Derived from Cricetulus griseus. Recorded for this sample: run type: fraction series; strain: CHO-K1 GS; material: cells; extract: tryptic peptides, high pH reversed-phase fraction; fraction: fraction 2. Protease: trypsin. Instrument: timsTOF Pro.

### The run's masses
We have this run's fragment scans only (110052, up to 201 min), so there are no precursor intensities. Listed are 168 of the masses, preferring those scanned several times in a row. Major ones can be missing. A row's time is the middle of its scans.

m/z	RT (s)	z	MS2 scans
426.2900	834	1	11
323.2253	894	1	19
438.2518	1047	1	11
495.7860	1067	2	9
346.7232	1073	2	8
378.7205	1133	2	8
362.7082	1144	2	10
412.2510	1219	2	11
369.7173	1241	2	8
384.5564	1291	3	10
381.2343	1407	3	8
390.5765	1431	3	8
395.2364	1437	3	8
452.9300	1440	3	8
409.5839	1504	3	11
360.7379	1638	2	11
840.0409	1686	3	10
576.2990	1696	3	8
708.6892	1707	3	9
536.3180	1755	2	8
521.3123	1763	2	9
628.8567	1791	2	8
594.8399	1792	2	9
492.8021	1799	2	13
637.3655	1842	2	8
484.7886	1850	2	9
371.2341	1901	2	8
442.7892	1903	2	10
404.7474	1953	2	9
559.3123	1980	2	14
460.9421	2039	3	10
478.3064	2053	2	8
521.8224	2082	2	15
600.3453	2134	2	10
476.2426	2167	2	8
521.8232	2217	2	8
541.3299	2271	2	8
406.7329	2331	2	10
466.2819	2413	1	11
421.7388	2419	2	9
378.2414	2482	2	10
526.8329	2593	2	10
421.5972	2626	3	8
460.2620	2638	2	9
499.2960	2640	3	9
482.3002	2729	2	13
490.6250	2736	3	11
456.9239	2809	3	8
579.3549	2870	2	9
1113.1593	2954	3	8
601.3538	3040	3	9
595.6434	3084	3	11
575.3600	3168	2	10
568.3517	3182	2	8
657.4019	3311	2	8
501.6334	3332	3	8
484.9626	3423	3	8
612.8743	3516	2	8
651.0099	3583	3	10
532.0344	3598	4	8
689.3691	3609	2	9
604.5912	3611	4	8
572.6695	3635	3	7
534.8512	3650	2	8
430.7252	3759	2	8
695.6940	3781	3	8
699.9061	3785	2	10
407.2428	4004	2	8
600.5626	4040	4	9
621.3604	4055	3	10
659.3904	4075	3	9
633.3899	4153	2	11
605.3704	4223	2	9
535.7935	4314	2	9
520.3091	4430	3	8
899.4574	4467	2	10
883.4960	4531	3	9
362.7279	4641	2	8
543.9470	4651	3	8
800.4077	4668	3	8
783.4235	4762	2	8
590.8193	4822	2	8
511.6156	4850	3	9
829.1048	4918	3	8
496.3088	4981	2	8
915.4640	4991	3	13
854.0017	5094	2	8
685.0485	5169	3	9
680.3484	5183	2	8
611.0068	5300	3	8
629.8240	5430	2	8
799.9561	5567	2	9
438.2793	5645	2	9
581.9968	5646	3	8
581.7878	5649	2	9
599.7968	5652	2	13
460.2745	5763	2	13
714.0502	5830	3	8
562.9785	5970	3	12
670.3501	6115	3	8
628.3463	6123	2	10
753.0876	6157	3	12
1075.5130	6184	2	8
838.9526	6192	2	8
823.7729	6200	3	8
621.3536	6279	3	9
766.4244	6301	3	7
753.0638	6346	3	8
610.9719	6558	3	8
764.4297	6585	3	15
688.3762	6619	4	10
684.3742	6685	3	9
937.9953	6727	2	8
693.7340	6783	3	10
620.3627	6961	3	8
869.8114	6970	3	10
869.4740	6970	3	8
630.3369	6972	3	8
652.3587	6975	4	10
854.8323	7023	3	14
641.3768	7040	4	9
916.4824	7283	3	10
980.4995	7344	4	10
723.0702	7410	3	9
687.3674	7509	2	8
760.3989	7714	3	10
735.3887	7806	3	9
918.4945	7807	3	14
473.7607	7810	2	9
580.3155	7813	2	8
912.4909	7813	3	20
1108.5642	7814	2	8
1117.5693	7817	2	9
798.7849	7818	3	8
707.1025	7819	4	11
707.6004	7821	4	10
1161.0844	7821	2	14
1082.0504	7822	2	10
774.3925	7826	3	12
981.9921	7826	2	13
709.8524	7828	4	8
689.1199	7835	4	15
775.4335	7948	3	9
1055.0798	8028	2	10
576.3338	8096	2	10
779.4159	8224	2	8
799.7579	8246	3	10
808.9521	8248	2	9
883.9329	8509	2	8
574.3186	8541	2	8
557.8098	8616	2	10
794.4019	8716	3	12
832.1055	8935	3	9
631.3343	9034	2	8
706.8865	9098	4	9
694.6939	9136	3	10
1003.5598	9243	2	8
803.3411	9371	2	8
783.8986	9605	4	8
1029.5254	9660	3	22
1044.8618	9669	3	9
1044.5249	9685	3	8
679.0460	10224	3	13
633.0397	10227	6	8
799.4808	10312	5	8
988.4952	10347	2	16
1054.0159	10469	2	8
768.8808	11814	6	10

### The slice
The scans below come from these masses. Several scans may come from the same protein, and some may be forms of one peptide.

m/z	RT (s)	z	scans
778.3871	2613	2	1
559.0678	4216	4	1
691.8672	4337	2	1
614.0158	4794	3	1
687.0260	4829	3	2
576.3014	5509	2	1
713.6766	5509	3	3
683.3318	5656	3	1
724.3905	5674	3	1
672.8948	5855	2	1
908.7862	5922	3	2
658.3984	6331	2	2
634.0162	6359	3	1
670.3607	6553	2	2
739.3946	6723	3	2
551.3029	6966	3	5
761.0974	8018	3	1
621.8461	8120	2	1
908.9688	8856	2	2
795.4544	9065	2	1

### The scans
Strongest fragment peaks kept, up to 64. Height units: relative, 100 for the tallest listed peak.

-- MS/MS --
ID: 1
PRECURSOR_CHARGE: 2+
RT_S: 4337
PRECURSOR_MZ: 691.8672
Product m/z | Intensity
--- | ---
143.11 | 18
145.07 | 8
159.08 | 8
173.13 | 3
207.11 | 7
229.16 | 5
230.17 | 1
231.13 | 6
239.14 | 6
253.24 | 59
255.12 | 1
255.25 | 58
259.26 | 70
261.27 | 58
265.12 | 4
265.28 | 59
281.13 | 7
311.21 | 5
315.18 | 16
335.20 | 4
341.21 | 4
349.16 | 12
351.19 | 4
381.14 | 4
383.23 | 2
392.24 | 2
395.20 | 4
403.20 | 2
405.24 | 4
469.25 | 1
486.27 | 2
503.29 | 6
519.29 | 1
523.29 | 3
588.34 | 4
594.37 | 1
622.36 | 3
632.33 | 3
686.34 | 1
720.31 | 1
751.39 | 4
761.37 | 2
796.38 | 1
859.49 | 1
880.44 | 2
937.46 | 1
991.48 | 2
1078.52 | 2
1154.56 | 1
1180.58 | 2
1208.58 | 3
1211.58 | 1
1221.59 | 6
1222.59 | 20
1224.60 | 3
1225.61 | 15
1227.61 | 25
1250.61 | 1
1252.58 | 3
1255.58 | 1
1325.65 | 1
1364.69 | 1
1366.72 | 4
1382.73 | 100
Rank 1: [TMTpro]-SMVEEGTGLR
Confidence: 0.90
Interpreted peaks: 392.24 b1, 486.27 y5-17, 503.29 y5, 523.29 b2, 594.37 a3, 622.36 b3, 632.33 y6, 751.39 b4, 761.37 y7, 880.44 b5, 937.46 b6, 991.48 y9, 1382.73 precursor

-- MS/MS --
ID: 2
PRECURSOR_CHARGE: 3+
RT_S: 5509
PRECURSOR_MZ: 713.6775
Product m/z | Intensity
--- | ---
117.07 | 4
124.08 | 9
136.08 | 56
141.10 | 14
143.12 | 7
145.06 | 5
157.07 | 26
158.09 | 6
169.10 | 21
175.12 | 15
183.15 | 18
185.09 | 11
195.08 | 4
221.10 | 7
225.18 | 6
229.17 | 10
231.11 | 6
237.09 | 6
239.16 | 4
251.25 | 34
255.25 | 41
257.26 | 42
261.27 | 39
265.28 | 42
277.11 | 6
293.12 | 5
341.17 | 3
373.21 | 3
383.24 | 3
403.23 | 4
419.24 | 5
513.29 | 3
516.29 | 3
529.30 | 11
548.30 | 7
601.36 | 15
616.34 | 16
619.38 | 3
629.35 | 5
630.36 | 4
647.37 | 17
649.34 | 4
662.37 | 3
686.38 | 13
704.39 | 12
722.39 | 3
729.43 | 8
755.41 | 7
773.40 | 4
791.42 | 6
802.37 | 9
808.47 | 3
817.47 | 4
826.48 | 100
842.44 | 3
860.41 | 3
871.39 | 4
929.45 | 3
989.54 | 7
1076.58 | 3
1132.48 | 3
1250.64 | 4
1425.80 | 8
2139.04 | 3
Rank 1: [TMTpro]-SSS[Phospho]VGSSSSYPISPAVSR
Confidence: 0.50
Could also be: [TMTpro]-SS[Phospho]SVGSSSSYPISPAVSR - 0.35; [TMTpro]-S[Phospho]SSVGSSSSYPISPAVSR - 0.15
Interpreted peaks under the best match: 136.08 Imm-Y, 158.09 y1-17, 175.12 y1, 529.30 y5, 548.30 b3-98, 616.34 y6, 647.37 b4-98, 704.39 b5-98, 729.43 y7, 791.42 b6-98, 802.37 b5, 808.47 y8-18, 826.48 y8, 871.39 b6-18, 989.54 y9, 1076.58 y10, 1132.48 b9-18, 1250.64 y12, 2139.04 precursor

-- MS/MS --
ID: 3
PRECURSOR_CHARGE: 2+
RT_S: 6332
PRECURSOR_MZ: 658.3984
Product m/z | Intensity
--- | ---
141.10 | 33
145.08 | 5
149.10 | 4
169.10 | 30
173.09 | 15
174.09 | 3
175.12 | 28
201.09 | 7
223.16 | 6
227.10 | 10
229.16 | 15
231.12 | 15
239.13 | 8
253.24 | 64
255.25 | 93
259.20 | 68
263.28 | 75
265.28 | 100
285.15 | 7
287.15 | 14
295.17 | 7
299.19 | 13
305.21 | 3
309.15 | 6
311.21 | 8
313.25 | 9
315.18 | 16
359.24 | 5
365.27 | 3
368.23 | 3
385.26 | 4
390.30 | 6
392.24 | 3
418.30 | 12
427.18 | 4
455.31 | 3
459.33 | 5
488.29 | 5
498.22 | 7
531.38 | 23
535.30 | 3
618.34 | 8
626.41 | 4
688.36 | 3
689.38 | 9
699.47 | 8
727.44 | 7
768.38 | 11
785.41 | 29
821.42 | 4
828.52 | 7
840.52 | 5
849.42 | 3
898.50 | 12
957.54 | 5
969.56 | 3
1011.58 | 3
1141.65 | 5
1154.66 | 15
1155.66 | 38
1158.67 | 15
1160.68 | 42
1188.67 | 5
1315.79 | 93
Rank 1: [TMTpro]-LIPAEEALR
Confidence: 0.90
Interpreted peaks: 175.12 y1, 305.21 intact tag, 359.24 y3, 390.30 a1, 418.30 b1, 488.29 y4, 531.38 b2, 688.36 y6, 699.47 b4, 768.38 y7-17, 785.41 y7, 828.52 b5, 898.50 y8, 957.54 b6, 1315.79 precursor

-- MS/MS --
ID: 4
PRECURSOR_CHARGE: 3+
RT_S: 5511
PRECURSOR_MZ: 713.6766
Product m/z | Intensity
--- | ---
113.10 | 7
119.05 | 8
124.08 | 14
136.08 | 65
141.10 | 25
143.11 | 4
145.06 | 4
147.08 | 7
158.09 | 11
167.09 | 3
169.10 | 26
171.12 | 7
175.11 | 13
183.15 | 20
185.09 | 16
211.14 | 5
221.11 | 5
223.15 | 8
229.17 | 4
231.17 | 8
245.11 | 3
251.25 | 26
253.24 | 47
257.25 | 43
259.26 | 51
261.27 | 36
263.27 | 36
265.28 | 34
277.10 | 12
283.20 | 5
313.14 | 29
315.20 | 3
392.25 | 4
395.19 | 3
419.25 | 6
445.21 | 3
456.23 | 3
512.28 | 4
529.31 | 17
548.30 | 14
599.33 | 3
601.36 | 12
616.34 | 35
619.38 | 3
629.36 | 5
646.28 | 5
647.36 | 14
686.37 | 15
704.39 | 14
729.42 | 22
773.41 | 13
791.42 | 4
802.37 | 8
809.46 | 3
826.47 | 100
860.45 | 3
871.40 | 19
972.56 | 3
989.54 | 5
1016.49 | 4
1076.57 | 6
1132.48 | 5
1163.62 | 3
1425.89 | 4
Rank 1: [TMTpro]-SS[Phospho]SVGSSSSYPISPAVSR
Confidence: 0.50
Could also be: [TMTpro]-SSS[Phospho]VGSSSSYPISPAVSR - 0.50
Interpreted peaks under the best match: 136.08 Imm-Y, 158.09 y1-17, 392.25 b1, 512.28 y5-17, 529.31 y5, 548.30 b3-98, 616.34 y6, 646.28 b3, 647.36 b4-98, 704.39 b5-98, 729.42 y7, 791.42 b6-98, 802.37 b5, 809.46 y8-17, 826.47 y8, 989.54 y9, 1076.57 y10, 1132.48 b9-18, 1163.62 y11

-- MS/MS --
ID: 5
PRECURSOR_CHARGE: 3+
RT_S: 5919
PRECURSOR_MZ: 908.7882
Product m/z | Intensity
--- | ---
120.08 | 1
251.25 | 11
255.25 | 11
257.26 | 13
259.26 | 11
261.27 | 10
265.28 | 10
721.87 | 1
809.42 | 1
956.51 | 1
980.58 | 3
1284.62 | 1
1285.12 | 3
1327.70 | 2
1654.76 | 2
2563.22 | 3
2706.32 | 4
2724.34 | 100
Rank 1: [TMTpro]-SQSTTFNPDDMSEPEFK[TMTpro]R
Confidence: 0.90
Interpreted peaks: 120.08 Imm-F, 721.87 y9^2+, 809.42 b5, 956.51 b6, 980.58 y5, 1327.70 y8, 2724.34 precursor

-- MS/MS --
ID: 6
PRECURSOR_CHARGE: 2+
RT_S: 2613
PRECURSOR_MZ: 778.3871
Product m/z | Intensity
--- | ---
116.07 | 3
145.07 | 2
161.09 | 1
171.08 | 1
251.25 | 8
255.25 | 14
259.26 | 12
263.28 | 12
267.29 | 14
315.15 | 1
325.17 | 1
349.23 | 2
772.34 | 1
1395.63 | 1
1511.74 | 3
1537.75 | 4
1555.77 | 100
Rank 1: [TMTpro]-STSSTPGMGSPSR
Confidence: 0.60
Interpreted peaks: 1555.77 precursor

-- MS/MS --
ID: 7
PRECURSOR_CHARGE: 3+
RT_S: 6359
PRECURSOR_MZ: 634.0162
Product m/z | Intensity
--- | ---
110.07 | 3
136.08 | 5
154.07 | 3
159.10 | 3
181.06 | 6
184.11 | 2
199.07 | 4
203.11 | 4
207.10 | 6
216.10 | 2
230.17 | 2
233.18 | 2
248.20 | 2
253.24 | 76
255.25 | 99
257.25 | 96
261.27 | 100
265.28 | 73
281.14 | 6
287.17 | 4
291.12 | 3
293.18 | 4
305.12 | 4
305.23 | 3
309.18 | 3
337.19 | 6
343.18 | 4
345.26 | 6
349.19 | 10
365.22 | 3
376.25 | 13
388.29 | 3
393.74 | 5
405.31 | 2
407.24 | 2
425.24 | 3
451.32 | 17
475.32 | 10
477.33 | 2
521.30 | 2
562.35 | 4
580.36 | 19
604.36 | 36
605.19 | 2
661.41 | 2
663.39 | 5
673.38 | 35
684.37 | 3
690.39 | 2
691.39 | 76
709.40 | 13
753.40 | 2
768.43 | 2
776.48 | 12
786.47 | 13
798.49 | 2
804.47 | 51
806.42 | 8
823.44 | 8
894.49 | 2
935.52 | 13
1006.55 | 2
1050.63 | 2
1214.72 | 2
Rank 1: [TMTpro]-AVESLMAANEEK[TMTpro]
Confidence: 0.99
Interpreted peaks: 376.25 b1, 451.32 y1, 475.32 b2, 562.35 y2-18, 580.36 y2, 604.36 b3, 663.39 a4, 673.38 b4-18, 691.39 b4, 709.40 y3, 776.48 a5, 786.47 b5-18, 804.47 b5, 806.42 y4-17, 823.44 y4, 894.49 y5, 935.52 b6, 1006.55 b7

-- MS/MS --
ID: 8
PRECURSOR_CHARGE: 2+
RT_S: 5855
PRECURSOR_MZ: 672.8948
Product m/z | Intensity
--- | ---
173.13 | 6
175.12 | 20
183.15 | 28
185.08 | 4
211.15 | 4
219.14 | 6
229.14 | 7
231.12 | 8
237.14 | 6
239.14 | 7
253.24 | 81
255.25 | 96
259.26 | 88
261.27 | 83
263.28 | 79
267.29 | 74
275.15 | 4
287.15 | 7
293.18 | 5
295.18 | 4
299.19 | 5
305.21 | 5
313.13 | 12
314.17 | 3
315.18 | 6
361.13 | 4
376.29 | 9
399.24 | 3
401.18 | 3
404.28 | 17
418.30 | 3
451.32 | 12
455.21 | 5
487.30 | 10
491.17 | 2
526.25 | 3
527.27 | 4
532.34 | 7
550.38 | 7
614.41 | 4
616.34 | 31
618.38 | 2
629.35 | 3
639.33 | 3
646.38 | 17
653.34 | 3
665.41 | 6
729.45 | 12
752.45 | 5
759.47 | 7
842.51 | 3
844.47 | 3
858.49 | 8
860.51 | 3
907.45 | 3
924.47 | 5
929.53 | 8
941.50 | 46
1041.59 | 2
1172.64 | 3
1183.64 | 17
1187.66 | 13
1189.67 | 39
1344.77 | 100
Rank 1: [TMTpro]-VPLDEALQR
Confidence: 0.99
Interpreted peaks: 175.12 y1, 305.21 intact tag, 376.29 a1, 404.28 b1, 487.30 y4, 614.41 b3, 616.34 y5, 729.45 b4, 858.49 b5, 924.47 y8-17, 929.53 b6, 941.50 y8, 1344.77 precursor
Probably mixed in: [TMTpro]-LNNLTC[Carbamidomethyl]DESDVK[TMTpro] [z=3] - 451.32 y1, 532.34 b2, 646.38 b3, 752.45 y4, 759.47 b4, 860.51 b5

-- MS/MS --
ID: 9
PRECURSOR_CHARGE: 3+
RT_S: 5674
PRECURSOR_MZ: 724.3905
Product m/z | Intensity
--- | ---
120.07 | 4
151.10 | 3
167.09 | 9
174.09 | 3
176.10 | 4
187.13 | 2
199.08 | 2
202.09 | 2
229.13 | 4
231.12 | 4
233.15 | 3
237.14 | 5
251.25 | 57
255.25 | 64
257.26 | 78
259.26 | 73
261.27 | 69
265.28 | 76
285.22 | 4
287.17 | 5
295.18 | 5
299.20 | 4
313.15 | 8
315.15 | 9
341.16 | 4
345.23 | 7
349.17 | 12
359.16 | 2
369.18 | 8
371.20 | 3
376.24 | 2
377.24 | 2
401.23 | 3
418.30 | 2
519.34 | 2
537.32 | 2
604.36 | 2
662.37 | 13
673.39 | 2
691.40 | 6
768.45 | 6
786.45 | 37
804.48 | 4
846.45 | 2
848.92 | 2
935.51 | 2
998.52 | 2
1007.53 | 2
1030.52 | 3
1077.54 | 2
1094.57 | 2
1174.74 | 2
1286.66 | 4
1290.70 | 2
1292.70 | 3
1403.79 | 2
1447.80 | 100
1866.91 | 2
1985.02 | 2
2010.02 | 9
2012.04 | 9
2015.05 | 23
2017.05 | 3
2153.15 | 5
Against scan 7, this peptide measures about 271.12 Da heavier. The peaks in common include that scan's b3, b4, b5 and b6. Shifted by that mass: that scan's y4 to 1094.57 (y6 here).
Rank 1: [TMTpro]-AVESLMAANEEK[TMTpro]DR
Confidence: 0.90
Interpreted peaks: 604.36 b3, 673.39 b4-18, 691.40 b4, 804.48 b5, 848.92 y12^2+, 935.51 b6, 1077.54 y6-17, 1094.57 y6

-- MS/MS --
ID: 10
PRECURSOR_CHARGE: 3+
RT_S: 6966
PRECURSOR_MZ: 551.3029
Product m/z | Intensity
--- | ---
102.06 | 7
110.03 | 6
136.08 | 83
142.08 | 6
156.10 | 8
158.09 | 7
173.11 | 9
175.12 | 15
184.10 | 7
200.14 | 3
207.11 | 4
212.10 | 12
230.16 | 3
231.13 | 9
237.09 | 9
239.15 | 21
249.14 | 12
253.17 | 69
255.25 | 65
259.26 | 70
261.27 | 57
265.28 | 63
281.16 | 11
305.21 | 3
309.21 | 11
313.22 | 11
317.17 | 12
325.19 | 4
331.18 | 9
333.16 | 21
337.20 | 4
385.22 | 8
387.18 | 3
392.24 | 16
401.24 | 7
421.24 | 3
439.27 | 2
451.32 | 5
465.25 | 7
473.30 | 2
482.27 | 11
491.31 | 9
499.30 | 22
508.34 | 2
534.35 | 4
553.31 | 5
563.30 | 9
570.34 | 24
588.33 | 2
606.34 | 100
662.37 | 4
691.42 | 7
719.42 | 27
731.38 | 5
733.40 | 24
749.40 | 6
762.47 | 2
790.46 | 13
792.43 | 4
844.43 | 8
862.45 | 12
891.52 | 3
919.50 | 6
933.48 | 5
Rank 1: [TMTpro]-SVDLAEYAPNLR
Confidence: 0.99
Interpreted peaks: 136.08 Imm-Y, 158.09 y1-17, 175.12 y1, 305.21 intact tag, 325.19 PNL internal, 385.22 y3-17, 392.24 b1, 473.30 b2-18, 482.27 y4-17, 491.31 b2, 499.30 y4, 553.31 y5-17, 570.34 y5, 588.33 b3-18, 606.34 b3, 719.42 b4, 733.40 y6, 762.47 a5, 790.46 b5, 844.43 y7-18, 862.45 y7, 919.50 b6, 933.48 y8

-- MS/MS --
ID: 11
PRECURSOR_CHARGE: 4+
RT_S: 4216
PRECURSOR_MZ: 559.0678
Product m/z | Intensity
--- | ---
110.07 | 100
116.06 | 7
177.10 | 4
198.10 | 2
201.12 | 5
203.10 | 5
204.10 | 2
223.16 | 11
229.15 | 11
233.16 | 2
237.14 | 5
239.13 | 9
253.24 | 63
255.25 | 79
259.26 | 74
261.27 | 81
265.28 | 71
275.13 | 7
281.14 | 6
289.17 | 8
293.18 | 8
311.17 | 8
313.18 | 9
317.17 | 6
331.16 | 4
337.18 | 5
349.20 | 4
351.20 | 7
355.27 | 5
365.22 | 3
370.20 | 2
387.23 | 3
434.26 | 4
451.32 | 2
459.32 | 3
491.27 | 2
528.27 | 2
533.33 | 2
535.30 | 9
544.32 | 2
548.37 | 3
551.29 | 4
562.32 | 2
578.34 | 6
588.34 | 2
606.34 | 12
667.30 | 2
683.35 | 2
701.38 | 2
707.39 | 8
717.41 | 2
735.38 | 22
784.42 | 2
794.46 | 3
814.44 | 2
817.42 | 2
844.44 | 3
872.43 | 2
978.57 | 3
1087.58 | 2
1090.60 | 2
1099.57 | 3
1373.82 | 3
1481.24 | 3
Rank 1: [TMTpro]-ETAEHLDLAGTSRPK[TMTpro]
Confidence: 0.99
Interpreted peaks: 110.07 Imm-H, 434.26 b1, 451.32 y1, 535.30 b2, 548.37 y2, 578.34 a3, 606.34 b3, 707.39 a4, 735.38 b4, 844.44 a5, 872.43 b5

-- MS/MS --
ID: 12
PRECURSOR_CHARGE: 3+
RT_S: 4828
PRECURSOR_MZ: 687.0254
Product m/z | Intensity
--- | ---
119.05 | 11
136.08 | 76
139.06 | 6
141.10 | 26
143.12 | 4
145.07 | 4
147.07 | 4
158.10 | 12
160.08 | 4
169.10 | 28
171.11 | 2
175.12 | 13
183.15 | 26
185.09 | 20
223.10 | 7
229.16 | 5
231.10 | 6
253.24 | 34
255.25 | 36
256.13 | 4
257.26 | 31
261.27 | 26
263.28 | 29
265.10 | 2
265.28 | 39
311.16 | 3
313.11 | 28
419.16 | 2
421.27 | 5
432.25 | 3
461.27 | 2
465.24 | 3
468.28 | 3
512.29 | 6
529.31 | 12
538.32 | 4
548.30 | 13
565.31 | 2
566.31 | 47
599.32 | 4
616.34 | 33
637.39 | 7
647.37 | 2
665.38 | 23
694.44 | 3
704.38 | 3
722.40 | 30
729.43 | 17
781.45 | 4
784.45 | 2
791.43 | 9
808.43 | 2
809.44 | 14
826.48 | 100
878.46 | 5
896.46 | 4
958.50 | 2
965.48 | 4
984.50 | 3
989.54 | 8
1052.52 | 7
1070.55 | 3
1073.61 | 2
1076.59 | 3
Rank 1: [TMTpro]-SSSVGSSSSYPISPAVSR
Confidence: 0.99
Interpreted peaks: 136.08 Imm-Y, 141.10 PA-28 internal, 143.12 AV-28 internal, 158.10 y1-17, 169.10 PA internal, 171.11 AV internal, 175.12 y1, 185.09 SP internal, 256.13 SPA internal, 432.25 y4, 461.27 b2-18, 512.29 y5-17, 529.31 y5, 538.32 a3, 548.30 b3-18, 566.31 b3, 599.32 y6-17, 616.34 y6, 637.39 a4, 647.37 b4-18, 665.38 b4, 704.38 b5-18, 722.40 b5, 729.43 y7, 791.43 b6-18, 809.44 b6, 826.48 y8, 878.46 b7-18, 896.46 b7, 965.48 b8-18, 989.54 y9, 1052.52 b9-18, 1070.55 b9, 1076.59 y10

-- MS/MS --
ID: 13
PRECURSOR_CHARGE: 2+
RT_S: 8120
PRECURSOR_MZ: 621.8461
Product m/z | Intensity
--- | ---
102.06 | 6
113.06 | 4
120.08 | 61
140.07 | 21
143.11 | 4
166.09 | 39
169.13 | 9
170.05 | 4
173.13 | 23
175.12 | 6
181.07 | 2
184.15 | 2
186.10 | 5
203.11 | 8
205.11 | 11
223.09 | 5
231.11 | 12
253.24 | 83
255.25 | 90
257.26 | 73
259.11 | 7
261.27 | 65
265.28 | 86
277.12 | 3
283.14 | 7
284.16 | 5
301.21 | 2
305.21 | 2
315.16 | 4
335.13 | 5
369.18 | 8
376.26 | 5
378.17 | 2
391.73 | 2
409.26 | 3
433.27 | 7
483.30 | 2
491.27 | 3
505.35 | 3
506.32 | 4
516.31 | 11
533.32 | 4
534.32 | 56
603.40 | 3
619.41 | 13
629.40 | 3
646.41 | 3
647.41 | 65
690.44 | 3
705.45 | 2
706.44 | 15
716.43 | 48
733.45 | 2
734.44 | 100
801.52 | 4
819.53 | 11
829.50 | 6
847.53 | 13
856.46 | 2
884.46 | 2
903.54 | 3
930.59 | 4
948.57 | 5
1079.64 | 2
Rank 1: [TMTpro]-AGTLSITEF
Confidence: 0.99
Interpreted peaks: 102.06 Imm-E, 120.08 Imm-F, 166.09 y1, 277.12 y2-18, 305.21 intact tag, 376.26 b1, 378.17 y3-18, 433.27 b2, 506.32 a3, 516.31 b3-18, 534.32 b3, 619.41 a4, 629.40 b4-18, 647.41 b4, 706.44 a5, 716.43 b5-18, 734.44 b5, 819.53 a6, 829.50 b6-18, 847.53 b6, 948.57 b7

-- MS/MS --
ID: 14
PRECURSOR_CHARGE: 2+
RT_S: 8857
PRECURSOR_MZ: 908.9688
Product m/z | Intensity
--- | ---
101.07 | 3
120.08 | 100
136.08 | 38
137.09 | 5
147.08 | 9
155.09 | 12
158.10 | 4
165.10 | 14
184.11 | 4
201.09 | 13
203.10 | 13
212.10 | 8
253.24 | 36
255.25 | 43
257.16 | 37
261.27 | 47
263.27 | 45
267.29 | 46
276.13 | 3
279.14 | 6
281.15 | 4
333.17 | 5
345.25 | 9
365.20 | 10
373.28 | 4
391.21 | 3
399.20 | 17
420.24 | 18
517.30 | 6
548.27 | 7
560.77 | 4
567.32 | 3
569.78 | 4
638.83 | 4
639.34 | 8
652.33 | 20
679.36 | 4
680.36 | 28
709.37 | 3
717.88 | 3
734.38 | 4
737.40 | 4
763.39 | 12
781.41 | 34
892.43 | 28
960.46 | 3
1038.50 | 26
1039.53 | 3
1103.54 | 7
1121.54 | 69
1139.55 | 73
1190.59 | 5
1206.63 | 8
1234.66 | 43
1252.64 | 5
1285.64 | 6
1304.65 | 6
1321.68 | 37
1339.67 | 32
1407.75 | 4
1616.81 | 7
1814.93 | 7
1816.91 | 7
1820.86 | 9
Rank 1: [TMTpro]-DPYTEQTISLFQA
Confidence: 0.99
Interpreted peaks: 120.08 Imm-F, 136.08 Imm-Y, 276.13 FQ internal, 420.24 b1, 517.30 b2, 548.27 y5-17, 680.36 b3, 763.39 b4-18, 781.41 b4, 892.43 b5-18, 1038.50 b6, 1121.54 b7-18, 1139.55 b7, 1252.64 b8, 1321.68 b9-18, 1339.67 b9

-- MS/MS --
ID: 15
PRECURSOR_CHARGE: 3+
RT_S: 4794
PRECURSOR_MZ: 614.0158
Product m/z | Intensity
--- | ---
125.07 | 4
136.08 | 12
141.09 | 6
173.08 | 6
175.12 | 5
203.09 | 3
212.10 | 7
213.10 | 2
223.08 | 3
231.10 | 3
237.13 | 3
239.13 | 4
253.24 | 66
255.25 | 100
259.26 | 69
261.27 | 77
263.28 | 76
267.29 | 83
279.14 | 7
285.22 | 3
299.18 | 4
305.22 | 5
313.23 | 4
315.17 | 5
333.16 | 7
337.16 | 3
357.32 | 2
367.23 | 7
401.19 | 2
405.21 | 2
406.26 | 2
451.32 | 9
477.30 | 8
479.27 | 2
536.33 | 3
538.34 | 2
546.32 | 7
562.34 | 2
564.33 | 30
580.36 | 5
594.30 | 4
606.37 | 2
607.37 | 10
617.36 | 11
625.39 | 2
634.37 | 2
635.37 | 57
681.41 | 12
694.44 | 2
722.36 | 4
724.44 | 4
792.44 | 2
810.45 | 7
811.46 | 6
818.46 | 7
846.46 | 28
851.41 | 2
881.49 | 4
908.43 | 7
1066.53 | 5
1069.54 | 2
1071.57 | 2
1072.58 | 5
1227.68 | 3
Rank 1: [TMTpro]-TASAPNLAETEK[TMTpro]
Confidence: 0.99
Interpreted peaks: 406.26 b1, 451.32 y1, 477.30 b2, 536.33 a3, 546.32 b3-18, 564.33 b3, 580.36 y2, 607.37 a4, 617.36 b4-18, 635.37 b4, 681.41 y3, 792.44 y4-18, 810.45 y4, 846.46 b6, 881.49 y5

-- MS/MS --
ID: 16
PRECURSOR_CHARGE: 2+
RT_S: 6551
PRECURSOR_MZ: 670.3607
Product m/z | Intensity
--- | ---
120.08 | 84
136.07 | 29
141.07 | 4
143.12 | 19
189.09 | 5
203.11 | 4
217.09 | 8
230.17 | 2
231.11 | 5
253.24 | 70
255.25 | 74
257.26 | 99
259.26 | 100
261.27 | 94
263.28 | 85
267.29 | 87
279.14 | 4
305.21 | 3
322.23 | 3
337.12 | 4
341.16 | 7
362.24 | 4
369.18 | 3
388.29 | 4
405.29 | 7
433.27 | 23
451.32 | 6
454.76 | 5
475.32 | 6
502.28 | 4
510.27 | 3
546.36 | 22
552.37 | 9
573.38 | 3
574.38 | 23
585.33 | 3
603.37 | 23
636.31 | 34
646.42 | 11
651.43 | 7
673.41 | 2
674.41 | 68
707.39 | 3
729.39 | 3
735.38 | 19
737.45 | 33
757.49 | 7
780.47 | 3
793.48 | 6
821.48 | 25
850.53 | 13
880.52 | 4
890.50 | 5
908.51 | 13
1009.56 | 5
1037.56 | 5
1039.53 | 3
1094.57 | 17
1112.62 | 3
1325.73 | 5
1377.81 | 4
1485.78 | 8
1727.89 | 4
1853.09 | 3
Rank 1: [TMTpro]-QIGAFSEGIN
Confidence: 0.99
Interpreted peaks: 120.08 Imm-F, 433.27 b1, 546.36 b2, 603.37 b3, 646.42 a4, 674.41 b4, 793.48 a5, 821.48 b5, 880.52 a6, 890.50 b6-18, 908.51 b6, 1009.56 a7, 1037.56 b7, 1094.57 b8

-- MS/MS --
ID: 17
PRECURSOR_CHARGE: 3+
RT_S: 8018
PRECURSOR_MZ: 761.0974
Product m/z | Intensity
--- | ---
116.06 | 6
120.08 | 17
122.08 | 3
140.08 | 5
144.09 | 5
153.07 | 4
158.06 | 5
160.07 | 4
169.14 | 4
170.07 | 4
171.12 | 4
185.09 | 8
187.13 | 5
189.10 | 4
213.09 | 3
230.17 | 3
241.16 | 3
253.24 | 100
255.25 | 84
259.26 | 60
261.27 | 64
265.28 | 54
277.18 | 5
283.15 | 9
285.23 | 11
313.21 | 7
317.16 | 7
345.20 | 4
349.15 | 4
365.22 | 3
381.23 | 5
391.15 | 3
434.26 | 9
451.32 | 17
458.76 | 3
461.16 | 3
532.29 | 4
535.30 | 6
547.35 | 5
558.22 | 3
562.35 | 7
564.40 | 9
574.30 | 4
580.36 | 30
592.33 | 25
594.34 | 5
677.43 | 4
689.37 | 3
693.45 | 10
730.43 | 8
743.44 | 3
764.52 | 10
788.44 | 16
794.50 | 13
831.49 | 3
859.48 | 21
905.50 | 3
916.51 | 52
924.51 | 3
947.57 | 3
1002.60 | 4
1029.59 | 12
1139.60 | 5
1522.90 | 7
Rank 1: [TMTpro]-ETGPVAGILDTETLEK[TMTpro]
Confidence: 0.99
Interpreted peaks: 434.26 b1, 451.32 y1, 535.30 b2, 562.35 y2-18, 580.36 y2, 592.33 b3, 689.37 b4, 693.45 y3, 788.44 b5, 794.50 y4, 831.49 a6, 859.48 b6, 916.51 b7, 924.51 y15^2+, 1029.59 b8, 1139.60 y7

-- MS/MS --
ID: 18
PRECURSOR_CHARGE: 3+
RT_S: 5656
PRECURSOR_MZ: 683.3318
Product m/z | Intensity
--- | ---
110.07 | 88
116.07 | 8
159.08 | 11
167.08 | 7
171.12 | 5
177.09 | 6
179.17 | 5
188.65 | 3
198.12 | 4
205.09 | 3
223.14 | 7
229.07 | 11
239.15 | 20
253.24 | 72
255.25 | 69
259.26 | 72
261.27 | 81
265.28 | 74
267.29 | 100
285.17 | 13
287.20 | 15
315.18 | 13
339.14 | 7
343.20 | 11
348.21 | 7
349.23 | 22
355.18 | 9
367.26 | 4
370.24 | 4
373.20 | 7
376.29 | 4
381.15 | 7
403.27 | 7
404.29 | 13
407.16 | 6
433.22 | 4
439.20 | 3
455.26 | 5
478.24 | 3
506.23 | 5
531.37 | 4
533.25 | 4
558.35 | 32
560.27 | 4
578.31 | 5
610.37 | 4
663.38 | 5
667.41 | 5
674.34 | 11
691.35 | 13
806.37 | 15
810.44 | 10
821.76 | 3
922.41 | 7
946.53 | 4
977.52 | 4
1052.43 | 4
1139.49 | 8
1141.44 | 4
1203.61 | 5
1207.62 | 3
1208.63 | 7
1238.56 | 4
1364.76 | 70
Rank 1: [TMTpro]-VPGHDVSMDDNPFGTR
Confidence: 0.99
Interpreted peaks: 110.07 Imm-H, 315.18 y3-18, 348.21 b4^2+, 376.29 a1, 404.29 b1, 439.20 HDVS internal, 455.26 b6^2+, 506.23 PGHDV internal, 558.35 b3, 560.27 y5-17, 674.34 y6-17, 691.35 y6, 806.37 y7, 810.44 b5, 1052.43 y9, 1139.49 y10, 1238.56 y11

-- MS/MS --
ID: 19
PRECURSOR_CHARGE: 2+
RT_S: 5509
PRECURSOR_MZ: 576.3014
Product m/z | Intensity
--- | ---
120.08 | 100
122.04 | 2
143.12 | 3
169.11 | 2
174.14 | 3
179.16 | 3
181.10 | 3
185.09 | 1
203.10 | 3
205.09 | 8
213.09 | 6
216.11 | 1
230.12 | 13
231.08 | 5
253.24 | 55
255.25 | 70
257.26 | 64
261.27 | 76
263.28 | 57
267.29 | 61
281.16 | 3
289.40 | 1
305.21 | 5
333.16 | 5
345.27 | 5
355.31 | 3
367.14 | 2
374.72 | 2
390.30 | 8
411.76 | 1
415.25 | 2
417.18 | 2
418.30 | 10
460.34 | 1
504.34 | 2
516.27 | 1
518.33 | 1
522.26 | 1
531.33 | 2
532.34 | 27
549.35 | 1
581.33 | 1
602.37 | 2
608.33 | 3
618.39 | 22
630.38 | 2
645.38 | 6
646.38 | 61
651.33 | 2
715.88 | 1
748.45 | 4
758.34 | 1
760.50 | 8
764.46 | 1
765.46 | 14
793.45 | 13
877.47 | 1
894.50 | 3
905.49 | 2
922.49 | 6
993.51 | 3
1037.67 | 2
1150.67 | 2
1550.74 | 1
Rank 1: [TMTpro]-INNFEPN
Confidence: 0.90
Interpreted peaks: 120.08 Imm-F, 213.09 y2-17, 305.21 intact tag, 390.30 a1, 418.30 b1, 504.34 a2, 532.34 b2, 618.39 a3, 646.38 b3, 765.46 a4, 793.45 b4, 894.50 a5, 922.49 b5

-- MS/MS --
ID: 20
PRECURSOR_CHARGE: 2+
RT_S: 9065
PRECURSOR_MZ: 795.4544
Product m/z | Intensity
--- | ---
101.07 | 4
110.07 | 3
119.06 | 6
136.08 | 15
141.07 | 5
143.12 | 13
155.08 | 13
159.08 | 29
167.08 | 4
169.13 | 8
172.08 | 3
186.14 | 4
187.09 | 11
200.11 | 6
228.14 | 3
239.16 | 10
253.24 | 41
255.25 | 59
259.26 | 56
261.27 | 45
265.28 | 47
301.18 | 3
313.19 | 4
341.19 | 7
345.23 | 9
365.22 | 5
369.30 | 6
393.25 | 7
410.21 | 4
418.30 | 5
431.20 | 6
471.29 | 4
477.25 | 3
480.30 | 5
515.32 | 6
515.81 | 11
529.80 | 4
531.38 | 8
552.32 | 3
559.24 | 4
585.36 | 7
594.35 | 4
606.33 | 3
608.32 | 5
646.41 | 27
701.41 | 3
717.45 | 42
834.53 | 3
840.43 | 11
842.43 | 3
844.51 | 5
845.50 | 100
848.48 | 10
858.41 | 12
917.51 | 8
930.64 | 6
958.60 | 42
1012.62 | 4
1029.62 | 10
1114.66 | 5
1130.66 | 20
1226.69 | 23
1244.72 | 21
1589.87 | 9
Rank 1: [TMTpro]-LLDAQLATGGIVD
Confidence: 0.99
Interpreted peaks: 101.07 Imm-Q, 228.14 GGI internal, 418.30 b1, 531.38 b2, 646.41 b3, 717.45 b4, 845.50 b5, 958.60 b6, 1029.62 b7, 1130.66 b8, 1226.69 b10-18, 1244.72 b10

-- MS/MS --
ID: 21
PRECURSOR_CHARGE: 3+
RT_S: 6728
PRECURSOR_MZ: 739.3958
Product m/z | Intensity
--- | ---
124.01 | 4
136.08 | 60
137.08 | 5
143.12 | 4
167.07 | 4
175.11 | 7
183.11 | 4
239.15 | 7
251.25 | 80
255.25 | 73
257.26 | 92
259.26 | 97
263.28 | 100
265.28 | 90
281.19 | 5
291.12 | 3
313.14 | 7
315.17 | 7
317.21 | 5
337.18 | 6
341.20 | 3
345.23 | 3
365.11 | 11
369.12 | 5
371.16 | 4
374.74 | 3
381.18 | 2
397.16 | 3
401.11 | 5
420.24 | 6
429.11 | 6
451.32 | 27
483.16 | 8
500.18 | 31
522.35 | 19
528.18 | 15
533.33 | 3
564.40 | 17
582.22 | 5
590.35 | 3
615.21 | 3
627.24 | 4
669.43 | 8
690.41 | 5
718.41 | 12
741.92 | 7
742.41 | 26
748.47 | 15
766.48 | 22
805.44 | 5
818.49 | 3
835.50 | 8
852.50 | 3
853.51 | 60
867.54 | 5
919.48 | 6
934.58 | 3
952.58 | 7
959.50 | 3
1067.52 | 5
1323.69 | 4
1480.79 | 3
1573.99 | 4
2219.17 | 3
Rank 1: [TMTpro]-DLGQSNSDLDTPFAK[TMTpro]
Confidence: 0.90
Interpreted peaks: 420.24 b1, 451.32 y1, 522.35 y2, 533.33 b2, 590.35 b3, 669.43 y3, 718.41 b4, 748.47 y4-18, 766.48 y4, 805.44 b5, 919.48 b6

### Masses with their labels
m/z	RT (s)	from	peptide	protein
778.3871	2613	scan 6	[TMTpro]-STSSTPGMGSPSR (uncertain)	Liprin-beta-1 (G3I0V9), if the peptide is right
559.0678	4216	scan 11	[TMTpro]-ETAEHLDLAGTSRPK[TMTpro]	Liprin-beta-1 (G3I0V9)
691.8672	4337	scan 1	[TMTpro]-SMVEEGTGLR	PLEC
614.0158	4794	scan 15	[TMTpro]-TASAPNLAETEK[TMTpro]	Liprin-beta-1 (G3I0V9)
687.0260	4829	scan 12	[TMTpro]-SSSVGSSSSYPISPAVSR	PLEC
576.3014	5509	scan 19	[TMTpro]-INNFEPN	Liprin-beta-1 (G3I0V9)
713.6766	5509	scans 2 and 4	[TMTpro]-SS[Phospho]SVGSSSSYPISPAVSR (site uncertain)	PLEC
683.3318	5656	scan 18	[TMTpro]-VPGHDVSMDDNPFGTR	Liprin-beta-1 (G3I0V9)
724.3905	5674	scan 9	[TMTpro]-AVESLMAANEEK[TMTpro]DR	Liprin-beta-1 (G3I0V9)
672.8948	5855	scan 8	[TMTpro]-VPLDEALQR	PLEC
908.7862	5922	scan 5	[TMTpro]-SQSTTFNPDDMSEPEFK[TMTpro]R	Liprin-beta-1 (G3I0V9)
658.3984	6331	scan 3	[TMTpro]-LIPAEEALR	PLEC
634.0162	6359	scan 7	[TMTpro]-AVESLMAANEEK[TMTpro]	Liprin-beta-1 (G3I0V9)
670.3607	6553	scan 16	[TMTpro]-QIGAFSEGIN	Liprin-beta-1 (G3I0V9)
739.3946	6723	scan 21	[TMTpro]-DLGQSNSDLDTPFAK[TMTpro]	Liprin-beta-1 (G3I0V9)
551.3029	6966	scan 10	[TMTpro]-SVDLAEYAPNLR	Liprin-beta-1 (G3I0V9)
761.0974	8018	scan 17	[TMTpro]-ETGPVAGILDTETLEK[TMTpro]	PLEC
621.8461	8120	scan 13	[TMTpro]-AGTLSITEF	PLEC
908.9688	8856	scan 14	[TMTpro]-DPYTEQTISLFQA	PLEC
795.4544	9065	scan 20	[TMTpro]-LLDAQLATGGIVD	PLEC

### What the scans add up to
- Scans 1, 2, 3, 4, 8, 12, 13, 14, 17 and 20: 8 peptides of Plectin (PLEC, Q9JI55). These scans cover residues 3699-3711, 3716-3737, 4150-4158, 4173-4190, 4202-4217, 4332-4340 and 4379-4388 of its 4473 residues.
- Scans 5, 7, 9, 10, 11, 15, 16, 18, 19 and 21: 10 peptides of Liprin-beta-1 (I79_017000, G3I0V9). These scans cover residues 291-304, 480-495, 514-540, 574-591, 607-621, 756-762, 793-804 and 946-955 of its 986 residues. Scan 6 may belong here too.